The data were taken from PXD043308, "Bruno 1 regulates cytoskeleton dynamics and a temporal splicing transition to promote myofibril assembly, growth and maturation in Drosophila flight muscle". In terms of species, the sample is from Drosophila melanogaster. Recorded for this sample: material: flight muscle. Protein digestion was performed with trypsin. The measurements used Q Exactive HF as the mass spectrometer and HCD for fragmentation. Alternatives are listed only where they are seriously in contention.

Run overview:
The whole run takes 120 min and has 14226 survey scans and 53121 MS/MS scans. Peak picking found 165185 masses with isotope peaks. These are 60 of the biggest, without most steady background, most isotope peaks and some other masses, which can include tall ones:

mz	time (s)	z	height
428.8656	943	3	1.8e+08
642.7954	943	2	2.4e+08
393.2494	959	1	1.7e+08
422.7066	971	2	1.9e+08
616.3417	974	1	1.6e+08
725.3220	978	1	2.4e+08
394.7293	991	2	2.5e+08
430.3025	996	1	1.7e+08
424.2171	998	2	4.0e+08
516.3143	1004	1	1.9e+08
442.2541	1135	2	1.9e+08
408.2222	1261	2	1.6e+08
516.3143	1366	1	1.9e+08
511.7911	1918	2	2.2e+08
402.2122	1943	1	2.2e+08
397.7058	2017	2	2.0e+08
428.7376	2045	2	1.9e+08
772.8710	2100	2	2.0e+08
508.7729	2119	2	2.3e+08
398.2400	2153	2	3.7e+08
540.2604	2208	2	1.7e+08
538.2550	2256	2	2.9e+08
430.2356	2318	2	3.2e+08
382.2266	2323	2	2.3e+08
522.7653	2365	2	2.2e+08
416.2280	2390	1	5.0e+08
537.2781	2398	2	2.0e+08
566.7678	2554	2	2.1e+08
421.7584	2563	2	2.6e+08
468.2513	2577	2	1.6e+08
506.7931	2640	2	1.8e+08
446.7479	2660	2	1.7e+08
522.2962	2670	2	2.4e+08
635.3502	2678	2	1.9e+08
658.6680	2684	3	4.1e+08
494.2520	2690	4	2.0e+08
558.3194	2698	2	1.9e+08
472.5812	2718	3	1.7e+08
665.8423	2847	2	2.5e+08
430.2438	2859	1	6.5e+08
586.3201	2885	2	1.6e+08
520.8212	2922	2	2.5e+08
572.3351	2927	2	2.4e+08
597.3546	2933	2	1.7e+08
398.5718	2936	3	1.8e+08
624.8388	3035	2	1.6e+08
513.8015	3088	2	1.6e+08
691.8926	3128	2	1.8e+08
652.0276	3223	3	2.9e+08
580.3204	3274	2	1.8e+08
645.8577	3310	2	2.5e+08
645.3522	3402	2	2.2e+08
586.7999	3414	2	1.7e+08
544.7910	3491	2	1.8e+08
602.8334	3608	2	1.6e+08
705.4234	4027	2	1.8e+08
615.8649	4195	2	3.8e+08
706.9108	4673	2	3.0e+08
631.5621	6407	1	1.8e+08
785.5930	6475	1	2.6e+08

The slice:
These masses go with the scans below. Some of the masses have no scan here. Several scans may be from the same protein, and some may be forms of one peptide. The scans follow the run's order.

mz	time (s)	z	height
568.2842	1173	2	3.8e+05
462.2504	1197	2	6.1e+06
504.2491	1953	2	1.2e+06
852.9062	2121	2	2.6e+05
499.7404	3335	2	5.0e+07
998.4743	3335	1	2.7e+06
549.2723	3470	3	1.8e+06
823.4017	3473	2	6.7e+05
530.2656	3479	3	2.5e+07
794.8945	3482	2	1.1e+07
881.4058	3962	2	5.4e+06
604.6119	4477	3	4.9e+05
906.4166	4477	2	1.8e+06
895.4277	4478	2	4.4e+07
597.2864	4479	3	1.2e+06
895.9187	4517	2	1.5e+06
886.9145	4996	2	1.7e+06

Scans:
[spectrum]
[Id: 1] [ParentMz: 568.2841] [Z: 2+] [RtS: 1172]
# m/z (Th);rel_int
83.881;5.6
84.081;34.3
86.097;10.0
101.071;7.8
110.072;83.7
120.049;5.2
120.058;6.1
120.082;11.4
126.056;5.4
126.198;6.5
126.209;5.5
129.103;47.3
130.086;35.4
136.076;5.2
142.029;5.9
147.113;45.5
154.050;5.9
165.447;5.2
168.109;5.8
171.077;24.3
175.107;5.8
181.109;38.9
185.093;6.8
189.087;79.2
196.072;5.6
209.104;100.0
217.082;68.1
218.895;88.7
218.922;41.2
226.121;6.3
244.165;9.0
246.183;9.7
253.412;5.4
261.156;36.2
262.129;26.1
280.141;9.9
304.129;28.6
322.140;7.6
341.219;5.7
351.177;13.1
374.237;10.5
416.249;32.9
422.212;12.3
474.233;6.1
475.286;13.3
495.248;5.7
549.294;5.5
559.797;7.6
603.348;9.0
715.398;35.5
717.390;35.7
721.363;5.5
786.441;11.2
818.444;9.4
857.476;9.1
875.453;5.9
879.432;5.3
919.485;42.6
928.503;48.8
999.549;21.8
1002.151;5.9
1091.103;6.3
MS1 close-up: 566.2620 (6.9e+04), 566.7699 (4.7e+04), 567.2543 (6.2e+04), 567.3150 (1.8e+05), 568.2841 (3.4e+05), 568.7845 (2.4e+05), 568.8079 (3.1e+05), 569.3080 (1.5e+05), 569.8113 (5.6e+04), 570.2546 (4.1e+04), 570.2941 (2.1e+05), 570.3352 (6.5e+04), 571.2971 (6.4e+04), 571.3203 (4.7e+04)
Assignments: y1 +K 147.113, y2 +N 261.156, y3 +L 374.237, y4 +T 475.286, y5 +Q 603.348, y6 +N 717.390, y7 +T 818.444, y8 +T 919.485, b2 +SE 217.082, y1-H2O 129.103, y1-NH3 130.086, a2 189.087, immonium K-NH3 84.081, immonium L/I 86.097, immonium Q 101.071
First choice: SETTNQTLNK (confidence 99%)
From: TIP41-like protein (Dmel\CG9578, Q9W5W6)

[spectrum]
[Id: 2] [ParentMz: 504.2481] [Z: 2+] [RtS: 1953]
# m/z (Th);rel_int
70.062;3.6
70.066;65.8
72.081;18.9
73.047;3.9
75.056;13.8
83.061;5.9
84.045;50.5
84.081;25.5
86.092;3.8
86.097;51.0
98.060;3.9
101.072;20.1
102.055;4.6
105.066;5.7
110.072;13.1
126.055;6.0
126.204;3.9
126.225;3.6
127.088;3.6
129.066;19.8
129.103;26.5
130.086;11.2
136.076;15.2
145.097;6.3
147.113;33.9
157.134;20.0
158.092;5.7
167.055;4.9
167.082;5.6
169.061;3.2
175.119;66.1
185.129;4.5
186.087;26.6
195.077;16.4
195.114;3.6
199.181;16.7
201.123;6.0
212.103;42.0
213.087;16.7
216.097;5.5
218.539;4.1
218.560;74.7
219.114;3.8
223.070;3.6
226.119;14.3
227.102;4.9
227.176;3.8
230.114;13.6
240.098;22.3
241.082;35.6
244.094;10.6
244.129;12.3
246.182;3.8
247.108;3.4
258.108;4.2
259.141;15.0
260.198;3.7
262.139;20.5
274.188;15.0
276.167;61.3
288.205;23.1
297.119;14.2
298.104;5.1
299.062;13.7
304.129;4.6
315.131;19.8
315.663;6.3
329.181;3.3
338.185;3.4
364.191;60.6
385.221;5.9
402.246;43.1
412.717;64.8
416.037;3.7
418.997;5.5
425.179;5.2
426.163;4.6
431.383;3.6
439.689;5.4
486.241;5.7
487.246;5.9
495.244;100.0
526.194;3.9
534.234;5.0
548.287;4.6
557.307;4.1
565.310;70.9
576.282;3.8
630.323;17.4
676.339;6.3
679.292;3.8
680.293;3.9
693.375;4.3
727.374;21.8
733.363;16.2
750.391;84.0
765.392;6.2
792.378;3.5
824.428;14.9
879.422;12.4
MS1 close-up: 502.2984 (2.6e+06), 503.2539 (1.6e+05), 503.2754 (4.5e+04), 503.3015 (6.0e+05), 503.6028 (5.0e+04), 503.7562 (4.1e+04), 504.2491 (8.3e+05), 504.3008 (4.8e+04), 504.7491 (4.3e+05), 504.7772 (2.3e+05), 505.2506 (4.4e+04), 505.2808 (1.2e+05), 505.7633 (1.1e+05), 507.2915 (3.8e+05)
Assignments: y1 +R 175.119, y2 +I 288.205, y3 +N 402.246, y4 +Y 565.310, y5 +Q 693.375, y6 +G 750.391, y7 +E 879.422, b2 +QE 258.108, b3 +G 315.131, y1-NH3 158.092, y3-NH3 385.221, y4-NH3 548.287, y5-NH3 676.339, y6-NH3 733.363, b2-H2O 240.098, b2-NH3 241.082, b3-H2O 297.119, b3-NH3 298.104, b4-H2O 425.179, b4-NH3 426.163, a1 101.072, a2 230.114, prec-H2O²⁺ 495.244, immonium E-H2O 84.045, immonium L/I 86.097, immonium E 102.055, immonium Y 136.076
First choice: QEGQYNIR (confidence 99%)
From: FI23988p1 (Dmel\CG13082, Q9VIU3)

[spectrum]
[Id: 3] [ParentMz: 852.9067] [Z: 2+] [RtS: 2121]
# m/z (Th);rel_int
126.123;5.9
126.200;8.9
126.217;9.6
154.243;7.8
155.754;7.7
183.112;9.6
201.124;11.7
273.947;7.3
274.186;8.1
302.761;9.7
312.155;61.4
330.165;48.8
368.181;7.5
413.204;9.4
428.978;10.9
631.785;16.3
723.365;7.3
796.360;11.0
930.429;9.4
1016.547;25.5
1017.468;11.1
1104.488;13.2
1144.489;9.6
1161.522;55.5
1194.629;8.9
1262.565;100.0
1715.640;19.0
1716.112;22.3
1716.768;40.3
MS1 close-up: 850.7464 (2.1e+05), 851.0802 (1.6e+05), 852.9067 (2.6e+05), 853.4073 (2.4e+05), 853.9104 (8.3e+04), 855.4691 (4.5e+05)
Assignments: y2 +VR 274.186, y8 930.429, y9 +S 1017.468, y10 +S 1104.488, y11 +G 1161.522, y12 +T 1262.565, y12²⁺ 631.785, y15²⁺ +SEI 796.360, b2 +IS 201.124, b3 +E 330.165, y11-NH3 1144.489, b2-H2O 183.112, b3-H2O 312.155
First choice: ISEITGSSSSSEHEVR (confidence 99%)
From: FI02871p (CG9686-RA, B3DML7)

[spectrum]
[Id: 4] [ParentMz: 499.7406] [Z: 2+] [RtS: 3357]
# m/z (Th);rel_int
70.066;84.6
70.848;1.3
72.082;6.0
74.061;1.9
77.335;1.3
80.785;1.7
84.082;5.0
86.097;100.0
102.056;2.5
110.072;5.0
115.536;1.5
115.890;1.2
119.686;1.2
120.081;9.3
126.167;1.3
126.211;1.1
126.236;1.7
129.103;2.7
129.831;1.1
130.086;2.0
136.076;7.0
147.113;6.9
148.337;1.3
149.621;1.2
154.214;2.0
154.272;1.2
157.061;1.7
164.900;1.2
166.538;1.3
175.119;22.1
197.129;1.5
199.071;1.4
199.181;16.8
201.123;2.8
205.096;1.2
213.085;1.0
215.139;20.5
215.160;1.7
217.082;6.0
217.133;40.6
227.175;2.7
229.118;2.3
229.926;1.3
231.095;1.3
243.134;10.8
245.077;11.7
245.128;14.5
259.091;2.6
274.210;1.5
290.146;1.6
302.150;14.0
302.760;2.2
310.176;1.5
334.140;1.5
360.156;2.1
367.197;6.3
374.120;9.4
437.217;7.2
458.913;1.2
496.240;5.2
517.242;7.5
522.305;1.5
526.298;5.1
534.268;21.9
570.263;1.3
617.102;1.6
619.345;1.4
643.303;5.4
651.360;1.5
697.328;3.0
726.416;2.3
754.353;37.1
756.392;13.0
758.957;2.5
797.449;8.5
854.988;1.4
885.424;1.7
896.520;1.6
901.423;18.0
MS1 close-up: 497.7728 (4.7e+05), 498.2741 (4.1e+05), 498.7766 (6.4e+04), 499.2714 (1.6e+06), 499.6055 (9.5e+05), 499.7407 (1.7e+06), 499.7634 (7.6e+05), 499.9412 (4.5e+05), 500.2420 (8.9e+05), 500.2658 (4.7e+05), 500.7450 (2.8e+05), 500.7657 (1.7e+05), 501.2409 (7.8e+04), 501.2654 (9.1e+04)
Assignments: y1 +R 175.119, y2 +D 290.146, y3 +F 437.217, y4 +P 534.268, y5 +Y 697.328, y6 +G 754.353, y7 +F 901.423, b2 +PF 245.128, b3 +G 302.150, y4-NH3 517.242, a2 217.133, int(FG) 205.096, int(PFD) 360.156, immonium P 70.066, immonium F 120.081, immonium Y 136.076
First choice: PFGYPFDR (confidence 99%)
From: Larval serum protein 1 gamma chain (Lsp1gamma, P11997) (or a close relative)

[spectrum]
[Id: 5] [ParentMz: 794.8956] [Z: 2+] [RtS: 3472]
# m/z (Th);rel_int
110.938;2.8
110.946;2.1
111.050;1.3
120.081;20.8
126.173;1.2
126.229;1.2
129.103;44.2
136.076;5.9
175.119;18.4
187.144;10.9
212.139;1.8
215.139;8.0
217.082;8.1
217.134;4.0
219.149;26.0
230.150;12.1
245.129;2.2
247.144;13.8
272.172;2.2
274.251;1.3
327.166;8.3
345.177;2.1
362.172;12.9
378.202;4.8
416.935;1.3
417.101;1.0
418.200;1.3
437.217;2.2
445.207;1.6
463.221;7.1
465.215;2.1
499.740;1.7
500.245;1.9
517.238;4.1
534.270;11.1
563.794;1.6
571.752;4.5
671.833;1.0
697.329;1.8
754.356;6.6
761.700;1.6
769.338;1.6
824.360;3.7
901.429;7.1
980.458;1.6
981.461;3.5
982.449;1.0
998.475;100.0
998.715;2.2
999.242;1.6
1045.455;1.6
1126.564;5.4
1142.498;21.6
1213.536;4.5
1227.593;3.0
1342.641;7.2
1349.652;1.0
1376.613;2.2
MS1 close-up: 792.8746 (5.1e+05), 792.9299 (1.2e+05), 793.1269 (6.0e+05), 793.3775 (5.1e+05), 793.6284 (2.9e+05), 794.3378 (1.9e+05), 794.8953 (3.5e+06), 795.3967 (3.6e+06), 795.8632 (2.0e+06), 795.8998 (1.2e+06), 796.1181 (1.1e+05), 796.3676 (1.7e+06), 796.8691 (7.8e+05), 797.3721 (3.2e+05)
Against scan 4, the neutral mass is about 590.31 Da heavier. Shared peaks include scan 4's y1, y3, y4, y5, y6 and y7.
Assignments: y1 +R 175.119, y3 +FD 437.217, y4 +P 534.270, y5 +Y 697.329, y6 +G 754.356, y7 +F 901.429, y8 +P 998.475, y8²⁺ 499.740, y9 +K 1126.564, y9²⁺ 563.794, y10 +T 1227.593, y11 +D 1342.641, y11²⁺ 671.833, b2 +FV 247.144, b3 +D 362.172, b4 +T 463.221, y4-NH3 517.238, y8-H2O 980.458, y8-NH3 981.461, b4-H2O 445.207, a2 219.149, int(TK-H2O) 212.139, int(DT) 217.082, int(PF-CO) 217.134, int(TK) 230.150, int(PF) 245.129, int(DTK-H2O) 327.166, int(DTK) 345.177, int(PFGY) 465.215, immonium F 120.081, immonium Y 136.076, y8²⁺ M+1 500.245
First choice: FVDTKPFGYPFDR (confidence 99%)
From: Larval serum protein 1 gamma chain (Lsp1gamma, P11997)
Probable co-eluting peptide: TLYAPFEC[+57.0215]TTTMR/2 at m/z 795.87, with b2 215.139, b3 378.202, y6 769.338, y9 1142.498, y10 1213.536

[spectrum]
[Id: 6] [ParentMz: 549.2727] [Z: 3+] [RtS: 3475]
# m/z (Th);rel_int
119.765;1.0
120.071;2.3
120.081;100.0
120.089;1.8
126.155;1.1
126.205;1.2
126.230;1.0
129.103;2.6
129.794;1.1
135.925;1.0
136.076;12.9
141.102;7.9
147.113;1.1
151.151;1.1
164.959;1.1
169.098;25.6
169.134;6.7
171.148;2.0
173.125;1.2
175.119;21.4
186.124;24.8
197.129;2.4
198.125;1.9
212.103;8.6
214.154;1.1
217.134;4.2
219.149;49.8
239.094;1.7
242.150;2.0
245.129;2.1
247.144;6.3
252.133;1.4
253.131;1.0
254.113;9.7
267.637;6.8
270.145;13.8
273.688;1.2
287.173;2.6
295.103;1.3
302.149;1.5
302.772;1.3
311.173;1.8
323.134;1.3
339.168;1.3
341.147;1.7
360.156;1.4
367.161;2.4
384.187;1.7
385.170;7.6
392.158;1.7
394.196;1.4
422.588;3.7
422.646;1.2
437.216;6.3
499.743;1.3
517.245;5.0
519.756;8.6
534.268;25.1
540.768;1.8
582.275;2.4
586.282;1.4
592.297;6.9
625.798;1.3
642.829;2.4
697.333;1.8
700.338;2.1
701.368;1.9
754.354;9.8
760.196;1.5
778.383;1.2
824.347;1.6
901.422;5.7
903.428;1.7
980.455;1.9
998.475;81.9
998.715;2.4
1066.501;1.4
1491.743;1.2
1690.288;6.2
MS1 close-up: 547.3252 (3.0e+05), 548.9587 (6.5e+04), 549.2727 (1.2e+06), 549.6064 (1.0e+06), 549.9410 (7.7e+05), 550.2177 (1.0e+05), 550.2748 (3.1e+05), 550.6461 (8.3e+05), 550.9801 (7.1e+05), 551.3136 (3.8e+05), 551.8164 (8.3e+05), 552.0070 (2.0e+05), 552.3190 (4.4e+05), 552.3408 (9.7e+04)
Against scan 5, the neutral mass is about 57.02 Da heavier. Recurring here: scan 5's y1, y3, y4, y5, y6, y7, y8 and y8²⁺. Shifted by that mass, divided by the ion's charge: scan 5's y9²⁺ to 592.297, y11²⁺ to 700.338.
Assignments: y1 +R 175.119, y3 +FD 437.216, y4 +P 534.268, y4²⁺ 267.637, y5 +Y 697.333, y6 +G 754.354, y7 +F 901.422, y8 +P 998.475, y8²⁺ 499.743, y9²⁺ +K[+57.0215] 592.297, y10²⁺ +T 642.829, y11²⁺ +D 700.338, b2 +FV 247.144, y4-NH3 517.245, y8-H2O 980.455, a2 219.149, int(PF-CO) 217.134, int(PF) 245.129, int(TK[+57.0215]) 287.173, int(PFG) 302.149, int(PFD) 360.156, immonium F 120.081, immonium Y 136.076
First choice: FVDTK[+57.0215]PFGYPFDR (confidence 90%)
From: Larval serum protein 1 gamma chain (Lsp1gamma, P11997)

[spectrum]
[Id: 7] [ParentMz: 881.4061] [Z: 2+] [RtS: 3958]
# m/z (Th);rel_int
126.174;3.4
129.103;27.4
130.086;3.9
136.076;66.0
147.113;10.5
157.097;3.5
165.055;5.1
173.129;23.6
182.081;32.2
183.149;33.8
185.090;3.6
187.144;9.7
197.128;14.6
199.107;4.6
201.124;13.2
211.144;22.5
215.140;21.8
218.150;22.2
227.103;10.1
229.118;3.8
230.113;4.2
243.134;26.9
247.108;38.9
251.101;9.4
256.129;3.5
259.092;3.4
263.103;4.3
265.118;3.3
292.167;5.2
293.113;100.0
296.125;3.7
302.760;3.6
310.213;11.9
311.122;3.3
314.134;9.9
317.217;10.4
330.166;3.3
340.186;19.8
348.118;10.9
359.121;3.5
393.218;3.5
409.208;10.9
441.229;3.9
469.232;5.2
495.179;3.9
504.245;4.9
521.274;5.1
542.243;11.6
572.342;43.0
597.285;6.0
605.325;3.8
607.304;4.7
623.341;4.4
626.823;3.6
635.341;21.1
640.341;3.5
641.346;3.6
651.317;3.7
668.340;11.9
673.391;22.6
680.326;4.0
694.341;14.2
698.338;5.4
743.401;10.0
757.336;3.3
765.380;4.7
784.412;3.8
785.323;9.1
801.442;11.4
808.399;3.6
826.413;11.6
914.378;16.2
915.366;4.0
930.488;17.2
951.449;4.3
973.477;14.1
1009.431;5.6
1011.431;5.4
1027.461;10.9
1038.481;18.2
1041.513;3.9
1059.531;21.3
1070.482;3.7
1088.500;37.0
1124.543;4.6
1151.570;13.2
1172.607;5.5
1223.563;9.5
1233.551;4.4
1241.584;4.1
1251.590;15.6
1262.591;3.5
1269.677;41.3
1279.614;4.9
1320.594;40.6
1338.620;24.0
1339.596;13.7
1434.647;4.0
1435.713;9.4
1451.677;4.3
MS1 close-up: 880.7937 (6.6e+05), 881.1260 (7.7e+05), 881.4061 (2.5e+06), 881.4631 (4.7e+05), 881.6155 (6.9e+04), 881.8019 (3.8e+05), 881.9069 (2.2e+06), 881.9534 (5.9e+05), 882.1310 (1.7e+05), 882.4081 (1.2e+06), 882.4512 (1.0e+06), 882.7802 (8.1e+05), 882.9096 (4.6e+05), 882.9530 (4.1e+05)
Assignments: y1 +Y 182.081, y2 +E 311.122, b2 +KY 292.167, b3 +T 393.218, b4 +Q 521.274, b5 +F 668.340, b7 +GT 826.413, b8 +F 973.477, b9 +D 1088.500, b10 +Y 1251.590, b11 +S 1338.620, b12 +I 1451.677, y2-H2O 293.113, b4-NH3 504.245, b5-NH3 651.317, b7-H2O 808.399, b9-H2O 1070.482, b10-H2O 1233.551, b11-H2O 1320.594, b12-NH3 1434.647, int(SIE) 330.166, immonium Y 136.076
First choice: KYTQFGTFDYSIEY (confidence 99%)
From: Larval serum protein 1 gamma chain (Lsp1gamma, P11997)
Probable co-eluting peptide: LDVGVQLSWASGTSNTK/2 at m/z 881.95, with y1 147.113, b2 229.118, y6 607.304, y7 694.341, y8 765.380, y10 1038.481, y11 1151.570, y14 1435.713

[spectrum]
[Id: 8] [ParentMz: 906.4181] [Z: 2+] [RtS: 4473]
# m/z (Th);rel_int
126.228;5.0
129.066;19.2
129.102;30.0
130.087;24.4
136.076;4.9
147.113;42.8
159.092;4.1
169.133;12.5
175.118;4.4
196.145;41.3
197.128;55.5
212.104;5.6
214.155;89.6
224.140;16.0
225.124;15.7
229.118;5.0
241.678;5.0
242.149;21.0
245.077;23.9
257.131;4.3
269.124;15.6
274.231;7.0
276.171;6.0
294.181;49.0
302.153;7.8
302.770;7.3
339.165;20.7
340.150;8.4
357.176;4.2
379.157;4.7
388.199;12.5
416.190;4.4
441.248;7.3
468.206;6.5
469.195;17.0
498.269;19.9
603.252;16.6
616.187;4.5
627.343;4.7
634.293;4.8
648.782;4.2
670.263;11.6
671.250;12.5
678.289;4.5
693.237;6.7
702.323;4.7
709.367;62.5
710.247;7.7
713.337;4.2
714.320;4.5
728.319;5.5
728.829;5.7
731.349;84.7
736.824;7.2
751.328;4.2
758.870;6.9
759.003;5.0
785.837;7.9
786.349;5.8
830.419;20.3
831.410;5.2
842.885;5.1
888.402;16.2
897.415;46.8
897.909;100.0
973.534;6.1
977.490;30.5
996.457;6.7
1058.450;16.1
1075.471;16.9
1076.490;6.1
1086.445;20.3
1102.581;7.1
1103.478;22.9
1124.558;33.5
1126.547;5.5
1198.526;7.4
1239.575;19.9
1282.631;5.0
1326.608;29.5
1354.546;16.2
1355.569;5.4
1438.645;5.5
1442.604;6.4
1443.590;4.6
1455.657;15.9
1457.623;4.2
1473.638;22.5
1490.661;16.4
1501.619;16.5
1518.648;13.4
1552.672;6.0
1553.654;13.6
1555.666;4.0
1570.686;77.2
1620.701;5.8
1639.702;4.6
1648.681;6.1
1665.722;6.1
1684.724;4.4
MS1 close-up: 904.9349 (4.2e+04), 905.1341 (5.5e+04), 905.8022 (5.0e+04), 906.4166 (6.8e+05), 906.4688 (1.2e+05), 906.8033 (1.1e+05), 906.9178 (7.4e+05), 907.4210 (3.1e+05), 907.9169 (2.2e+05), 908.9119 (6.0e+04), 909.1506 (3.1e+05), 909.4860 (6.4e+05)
Assignments: y1 +K 147.113, y2 +F 294.181, y3 +F 441.248, y4 +G 498.269, y6 +PN 709.367, y9 +FFV 1102.581, y10 +D[+21.9819] 1239.575, y11 +S 1326.608, y12 +E 1455.657, y12²⁺ 728.319, y13 +D 1570.686, y13²⁺ 785.837, b2 +QI 242.149, b3 +D 357.176, b6 +ESD[+21.9819] 710.247, b9 +FFV 1103.478, b13 1518.648, b14 +F 1665.722, y1-H2O 129.102, y1-NH3 130.087, y2-H2O 276.171, y12-NH3 1438.645, y13-H2O 1552.672, y13-NH3 1553.654, b2-H2O 224.140, b2-NH3 225.124, b3-H2O 339.165, b3-NH3 340.150, b4-H2O 468.206, b4-NH3 469.195, b6-NH3 693.237, b9-NH3 1086.445, b12-NH3 1354.546, b13-NH3 1501.619, b14-NH3 1648.681, a2 214.155, a9 1075.471, a13 1490.661, prec-H2O²⁺ 897.415, prec-NH3²⁺ 897.909, int(VP-CO) 169.133, int(VP) 197.128, int(PN) 212.104, int(ID) 229.118, int(DE) 245.077, int(PNG) 269.124, int(PNGF) 416.190
First choice: QIDESDFFVPNGFFK and a sodium ion in place of a proton (+21.982 Da), position not fixed by the fragments (confidence 90%)
From: Larval serum protein 1 gamma chain (Lsp1gamma, P11997)

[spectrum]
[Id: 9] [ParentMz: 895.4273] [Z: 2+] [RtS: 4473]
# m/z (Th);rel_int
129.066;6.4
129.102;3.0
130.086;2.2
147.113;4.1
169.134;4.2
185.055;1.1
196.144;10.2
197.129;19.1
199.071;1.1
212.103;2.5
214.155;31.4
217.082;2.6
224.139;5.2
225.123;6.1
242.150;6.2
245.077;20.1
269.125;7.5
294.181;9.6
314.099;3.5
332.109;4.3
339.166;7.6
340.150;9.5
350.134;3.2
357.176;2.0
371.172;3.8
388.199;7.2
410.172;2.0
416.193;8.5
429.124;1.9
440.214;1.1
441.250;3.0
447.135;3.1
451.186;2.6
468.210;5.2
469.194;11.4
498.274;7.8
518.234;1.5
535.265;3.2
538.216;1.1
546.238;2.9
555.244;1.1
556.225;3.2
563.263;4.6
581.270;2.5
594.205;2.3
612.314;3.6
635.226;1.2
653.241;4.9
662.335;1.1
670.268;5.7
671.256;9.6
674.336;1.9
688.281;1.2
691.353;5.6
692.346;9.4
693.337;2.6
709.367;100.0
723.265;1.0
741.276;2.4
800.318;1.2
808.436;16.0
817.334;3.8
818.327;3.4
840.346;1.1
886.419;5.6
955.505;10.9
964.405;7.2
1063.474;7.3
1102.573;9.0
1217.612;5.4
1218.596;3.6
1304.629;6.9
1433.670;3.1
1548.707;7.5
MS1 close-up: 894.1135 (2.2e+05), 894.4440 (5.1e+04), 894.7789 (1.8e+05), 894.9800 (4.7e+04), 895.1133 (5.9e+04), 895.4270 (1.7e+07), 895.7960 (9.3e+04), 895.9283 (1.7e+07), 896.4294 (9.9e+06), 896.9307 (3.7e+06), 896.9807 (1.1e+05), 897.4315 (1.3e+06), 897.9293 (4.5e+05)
Relative to scan 8, the neutral mass is about 21.98 Da lighter. The peaks in common include scan 8's b2, b3, y1, y2, y3, y4, y6 and y9. Moved by the same mass: scan 8's b6 to 688.281, y11 to 1304.629, y12 to 1433.670, y13 to 1548.707.
Assignments: y1 +K 147.113, y2 +F 294.181, y3 +F 441.250, y4 +G 498.274, y5 +N 612.314, y6 +P 709.367, y7 +V 808.436, y8 +F 955.505, y9 +F 1102.573, y11 +SD 1304.629, y12 +E 1433.670, y13 +D 1548.707, b2 +QI 242.150, b3 +D 357.176, b6 +ESD 688.281, y1-H2O 129.102, y1-NH3 130.086, y6-NH3 692.346, b2-H2O 224.139, b2-NH3 225.123, b3-H2O 339.166, b3-NH3 340.150, b4-H2O 468.210, b4-NH3 469.194, b5-H2O 555.244, b5-NH3 556.225, b6-H2O 670.268, b6-NH3 671.256, b7-H2O 817.334, b7-NH3 818.327, b8-H2O 964.405, b9-H2O 1063.474, a2 214.155, prec-H2O²⁺ 886.419, int(VP-CO) 169.134, int(VP) 197.129, int(ES-H2O) 199.071, int(PN) 212.103, int(ES) 217.082, int(DE) 245.077, int(PNG) 269.125, int(DES-H2O) 314.099, int(DES) 332.109, int(SDF) 350.134, int(DFF) 410.172, int(PNGF) 416.193, int(DESD) 447.135, int(PNGFF) 563.263
First choice: QIDESDFFVPNGFFK (confidence 99%)
From: Larval serum protein 1 gamma chain (Lsp1gamma, P11997)

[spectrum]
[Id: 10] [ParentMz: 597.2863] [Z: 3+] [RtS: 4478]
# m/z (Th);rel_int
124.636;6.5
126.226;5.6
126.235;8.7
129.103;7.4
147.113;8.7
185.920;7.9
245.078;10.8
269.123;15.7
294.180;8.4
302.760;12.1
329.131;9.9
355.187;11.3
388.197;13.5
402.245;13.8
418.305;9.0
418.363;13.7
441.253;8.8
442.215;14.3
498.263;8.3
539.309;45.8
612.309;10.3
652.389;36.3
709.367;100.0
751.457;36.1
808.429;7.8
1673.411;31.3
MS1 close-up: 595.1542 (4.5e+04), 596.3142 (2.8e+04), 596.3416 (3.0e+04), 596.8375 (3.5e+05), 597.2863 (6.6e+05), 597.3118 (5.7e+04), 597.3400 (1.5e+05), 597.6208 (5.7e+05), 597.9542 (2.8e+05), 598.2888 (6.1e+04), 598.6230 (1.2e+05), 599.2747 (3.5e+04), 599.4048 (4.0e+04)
The same neutral mass as scan 9, at another charge and at about the same time. The peaks in common include that scan's y1, y2, y3, y4, y5, y6 and y7.
Assignments: y1 +K 147.113, y2 +F 294.180, y3 +F 441.253, y4 +G 498.263, y5 +N 612.309, y6 +P 709.367, y6²⁺ 355.187, y7 +V 808.429, y1-H2O 129.103, int(PNG) 269.123
First choice: QIDESDFFVPNGFFK (confidence 99%)
From: Larval serum protein 1 gamma chain (Lsp1gamma, P11997)

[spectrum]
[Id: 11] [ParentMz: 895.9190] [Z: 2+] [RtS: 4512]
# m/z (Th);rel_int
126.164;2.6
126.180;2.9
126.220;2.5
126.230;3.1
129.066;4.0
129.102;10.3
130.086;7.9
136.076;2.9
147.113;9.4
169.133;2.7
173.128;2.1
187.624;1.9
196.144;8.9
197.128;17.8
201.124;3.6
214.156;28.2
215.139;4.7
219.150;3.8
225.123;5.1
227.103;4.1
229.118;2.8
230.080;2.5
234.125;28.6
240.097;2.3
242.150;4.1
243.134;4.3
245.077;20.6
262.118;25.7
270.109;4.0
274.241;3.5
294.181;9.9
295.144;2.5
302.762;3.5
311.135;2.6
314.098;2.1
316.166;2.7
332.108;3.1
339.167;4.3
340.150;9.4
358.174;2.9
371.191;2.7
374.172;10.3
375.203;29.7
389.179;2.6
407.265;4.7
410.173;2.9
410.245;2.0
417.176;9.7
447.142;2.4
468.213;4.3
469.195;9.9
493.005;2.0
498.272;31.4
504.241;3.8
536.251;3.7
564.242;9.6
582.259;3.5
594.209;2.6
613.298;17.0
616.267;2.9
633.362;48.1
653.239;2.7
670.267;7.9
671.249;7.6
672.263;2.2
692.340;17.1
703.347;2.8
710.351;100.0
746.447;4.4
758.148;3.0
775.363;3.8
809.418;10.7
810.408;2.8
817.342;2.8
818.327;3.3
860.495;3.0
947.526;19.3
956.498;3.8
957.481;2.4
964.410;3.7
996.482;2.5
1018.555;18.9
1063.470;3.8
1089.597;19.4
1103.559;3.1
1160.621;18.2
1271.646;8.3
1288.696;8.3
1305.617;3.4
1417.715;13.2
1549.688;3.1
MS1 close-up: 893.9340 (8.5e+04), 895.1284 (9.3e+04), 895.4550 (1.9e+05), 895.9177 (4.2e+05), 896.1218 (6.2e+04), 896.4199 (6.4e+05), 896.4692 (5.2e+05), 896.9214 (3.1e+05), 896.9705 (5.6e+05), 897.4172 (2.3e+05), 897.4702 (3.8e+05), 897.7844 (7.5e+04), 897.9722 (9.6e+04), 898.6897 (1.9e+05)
Compared with scan 9, the neutral mass is about 0.98 Da heavier. Recurring here: scan 9's b2, y1, y2 and y4. Moved by the same mass: that scan's y5 to 613.298, y6 to 710.351, y7 to 809.418, y8 to 956.498, y9 to 1103.559.
Assignments: y1 +K 147.113, y2 +F 294.181, y4 +GF 498.272, y5 +N[+0.9840] 613.298, y6 +P 710.351, y7 +V 809.418, y8 +F 956.498, y9 +F 1103.559, y11 +SD 1305.617, y13 +DE 1549.688, b2 +QI 242.150, y1-H2O 129.102, y1-NH3 130.086, b2-NH3 225.123, b3-H2O 339.167, b3-NH3 340.150, b4-H2O 468.213, b4-NH3 469.195, b6-H2O 670.267, b6-NH3 671.249, b7-H2O 817.342, b7-NH3 818.327, b8-H2O 964.410, b9-H2O 1063.470, a2 214.156, int(PN[+0.9840]G) 270.109, int(DES-H2O) 314.098, int(DES) 332.108, int(DFF) 410.173, int(PN[+0.9840]GF) 417.176, int(PN[+0.9840]GFF) 564.242
First choice: QIDESDFFVPN[+0.9840]GFFK (confidence 99%)
From: Larval serum protein 1 gamma chain (Lsp1gamma, P11997)

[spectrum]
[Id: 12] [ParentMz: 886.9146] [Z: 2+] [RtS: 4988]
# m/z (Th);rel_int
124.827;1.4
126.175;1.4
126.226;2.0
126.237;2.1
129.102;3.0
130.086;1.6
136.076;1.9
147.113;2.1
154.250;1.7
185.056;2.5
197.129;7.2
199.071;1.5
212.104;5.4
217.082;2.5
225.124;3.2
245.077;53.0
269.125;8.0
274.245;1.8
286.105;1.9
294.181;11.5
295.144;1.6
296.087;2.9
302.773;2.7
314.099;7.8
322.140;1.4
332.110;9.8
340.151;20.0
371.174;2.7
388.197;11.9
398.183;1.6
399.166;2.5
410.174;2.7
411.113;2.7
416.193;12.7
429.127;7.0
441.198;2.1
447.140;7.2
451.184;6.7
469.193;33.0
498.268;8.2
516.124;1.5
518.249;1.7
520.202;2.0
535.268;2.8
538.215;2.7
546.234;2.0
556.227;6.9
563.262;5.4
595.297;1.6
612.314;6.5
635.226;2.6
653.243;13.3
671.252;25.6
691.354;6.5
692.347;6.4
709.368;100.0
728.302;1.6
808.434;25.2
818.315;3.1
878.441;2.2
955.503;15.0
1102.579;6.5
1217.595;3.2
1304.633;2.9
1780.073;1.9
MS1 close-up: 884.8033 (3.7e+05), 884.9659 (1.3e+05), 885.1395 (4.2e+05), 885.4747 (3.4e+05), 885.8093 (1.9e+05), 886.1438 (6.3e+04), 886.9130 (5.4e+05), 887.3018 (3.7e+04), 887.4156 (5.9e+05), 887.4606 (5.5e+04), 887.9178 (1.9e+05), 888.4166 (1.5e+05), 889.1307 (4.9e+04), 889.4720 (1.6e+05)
Compared with scan 10, this peptide measures about 17.02 Da lighter. Recurring here: scan 10's y1, y2, y4, y5, y6 and y7.
Assignments: y1 +K 147.113, y2 +F 294.181, y4 +GF 498.268, y5 +N 612.314, y6 +P 709.368, y7 +V 808.434, y8 +F 955.503, y9 +F 1102.579, y10 +D 1217.595, y11 +S 1304.633, b2 +[-17.0265]-QI 225.124, b3 +D 340.151, b4 +E 469.193, b5 +S 556.227, b6 +D 671.252, b7 +F 818.315, y1-H2O 129.102, y1-NH3 130.086, y6-NH3 692.347, b3-H2O 322.140, b4-H2O 451.184, b5-H2O 538.215, b6-H2O 653.243, a2 197.129, a4 441.198, int(ES-H2O) 199.071, int(PN) 212.104, int(ES) 217.082, int(DE) 245.077, int(PNG) 269.125, int(FF) 295.144, int(DES-H2O) 314.099, int(DES) 332.110, int(DFF) 410.174, int(PNGF) 416.193, int(DESD) 447.140, int(PNGFF) 563.262
First choice: [-17.0265]-QIDESDFFVPNGFFK (confidence 99%)
From: Larval serum protein 1 gamma chain (Lsp1gamma, P11997)

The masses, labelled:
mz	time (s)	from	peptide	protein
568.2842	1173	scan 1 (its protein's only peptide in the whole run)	SETTNQTLNK	TIP41-like protein (Q9W5W6) (rests on one peptide)
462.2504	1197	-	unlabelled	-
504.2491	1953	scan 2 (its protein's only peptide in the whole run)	QEGQYNIR	FI23988p1 (Q9VIU3) (rests on one peptide)
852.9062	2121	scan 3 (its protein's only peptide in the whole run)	ISEITGSSSSSEHEVR	FI02871p (B3DML7) (rests on one peptide)
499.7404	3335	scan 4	PFGYPFDR	Lsp1gamma (or a close relative)
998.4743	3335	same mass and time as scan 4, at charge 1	PFGYPFDR	Lsp1gamma (or a close relative)
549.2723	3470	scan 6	FVDTK[+57.0215]PFGYPFDR	Lsp1gamma
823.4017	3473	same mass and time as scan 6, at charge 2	FVDTK[+57.0215]PFGYPFDR	Lsp1gamma
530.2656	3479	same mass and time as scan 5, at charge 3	FVDTKPFGYPFDR	Lsp1gamma
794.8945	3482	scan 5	FVDTKPFGYPFDR	Lsp1gamma
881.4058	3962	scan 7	KYTQFGTFDYSIEY	Lsp1gamma
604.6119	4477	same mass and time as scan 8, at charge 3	QIDESDFFVPNGFFK with a sodium ion in place of a proton (+21.982 Da) (unlocalised)	Lsp1gamma
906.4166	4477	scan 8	QIDESDFFVPNGFFK and a sodium ion in place of a proton (+21.982 Da), position not fixed by the fragments	Lsp1gamma
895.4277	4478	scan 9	QIDESDFFVPNGFFK	Lsp1gamma
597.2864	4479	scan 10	QIDESDFFVPNGFFK	Lsp1gamma
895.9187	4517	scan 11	QIDESDFFVPN[+0.9840]GFFK	Lsp1gamma
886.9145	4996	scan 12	[-17.0265]-QIDESDFFVPNGFFK	Lsp1gamma

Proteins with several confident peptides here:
- Scans 4, 5, 6, 7, 8, 9, 10, 11 and 12: 4 peptides of Larval serum protein 1 gamma chain (Lsp1gamma, P11997). These scans cover residues 715-742 and 759-772 of its 772 residues. 1 of the peptides could also come from a close relative.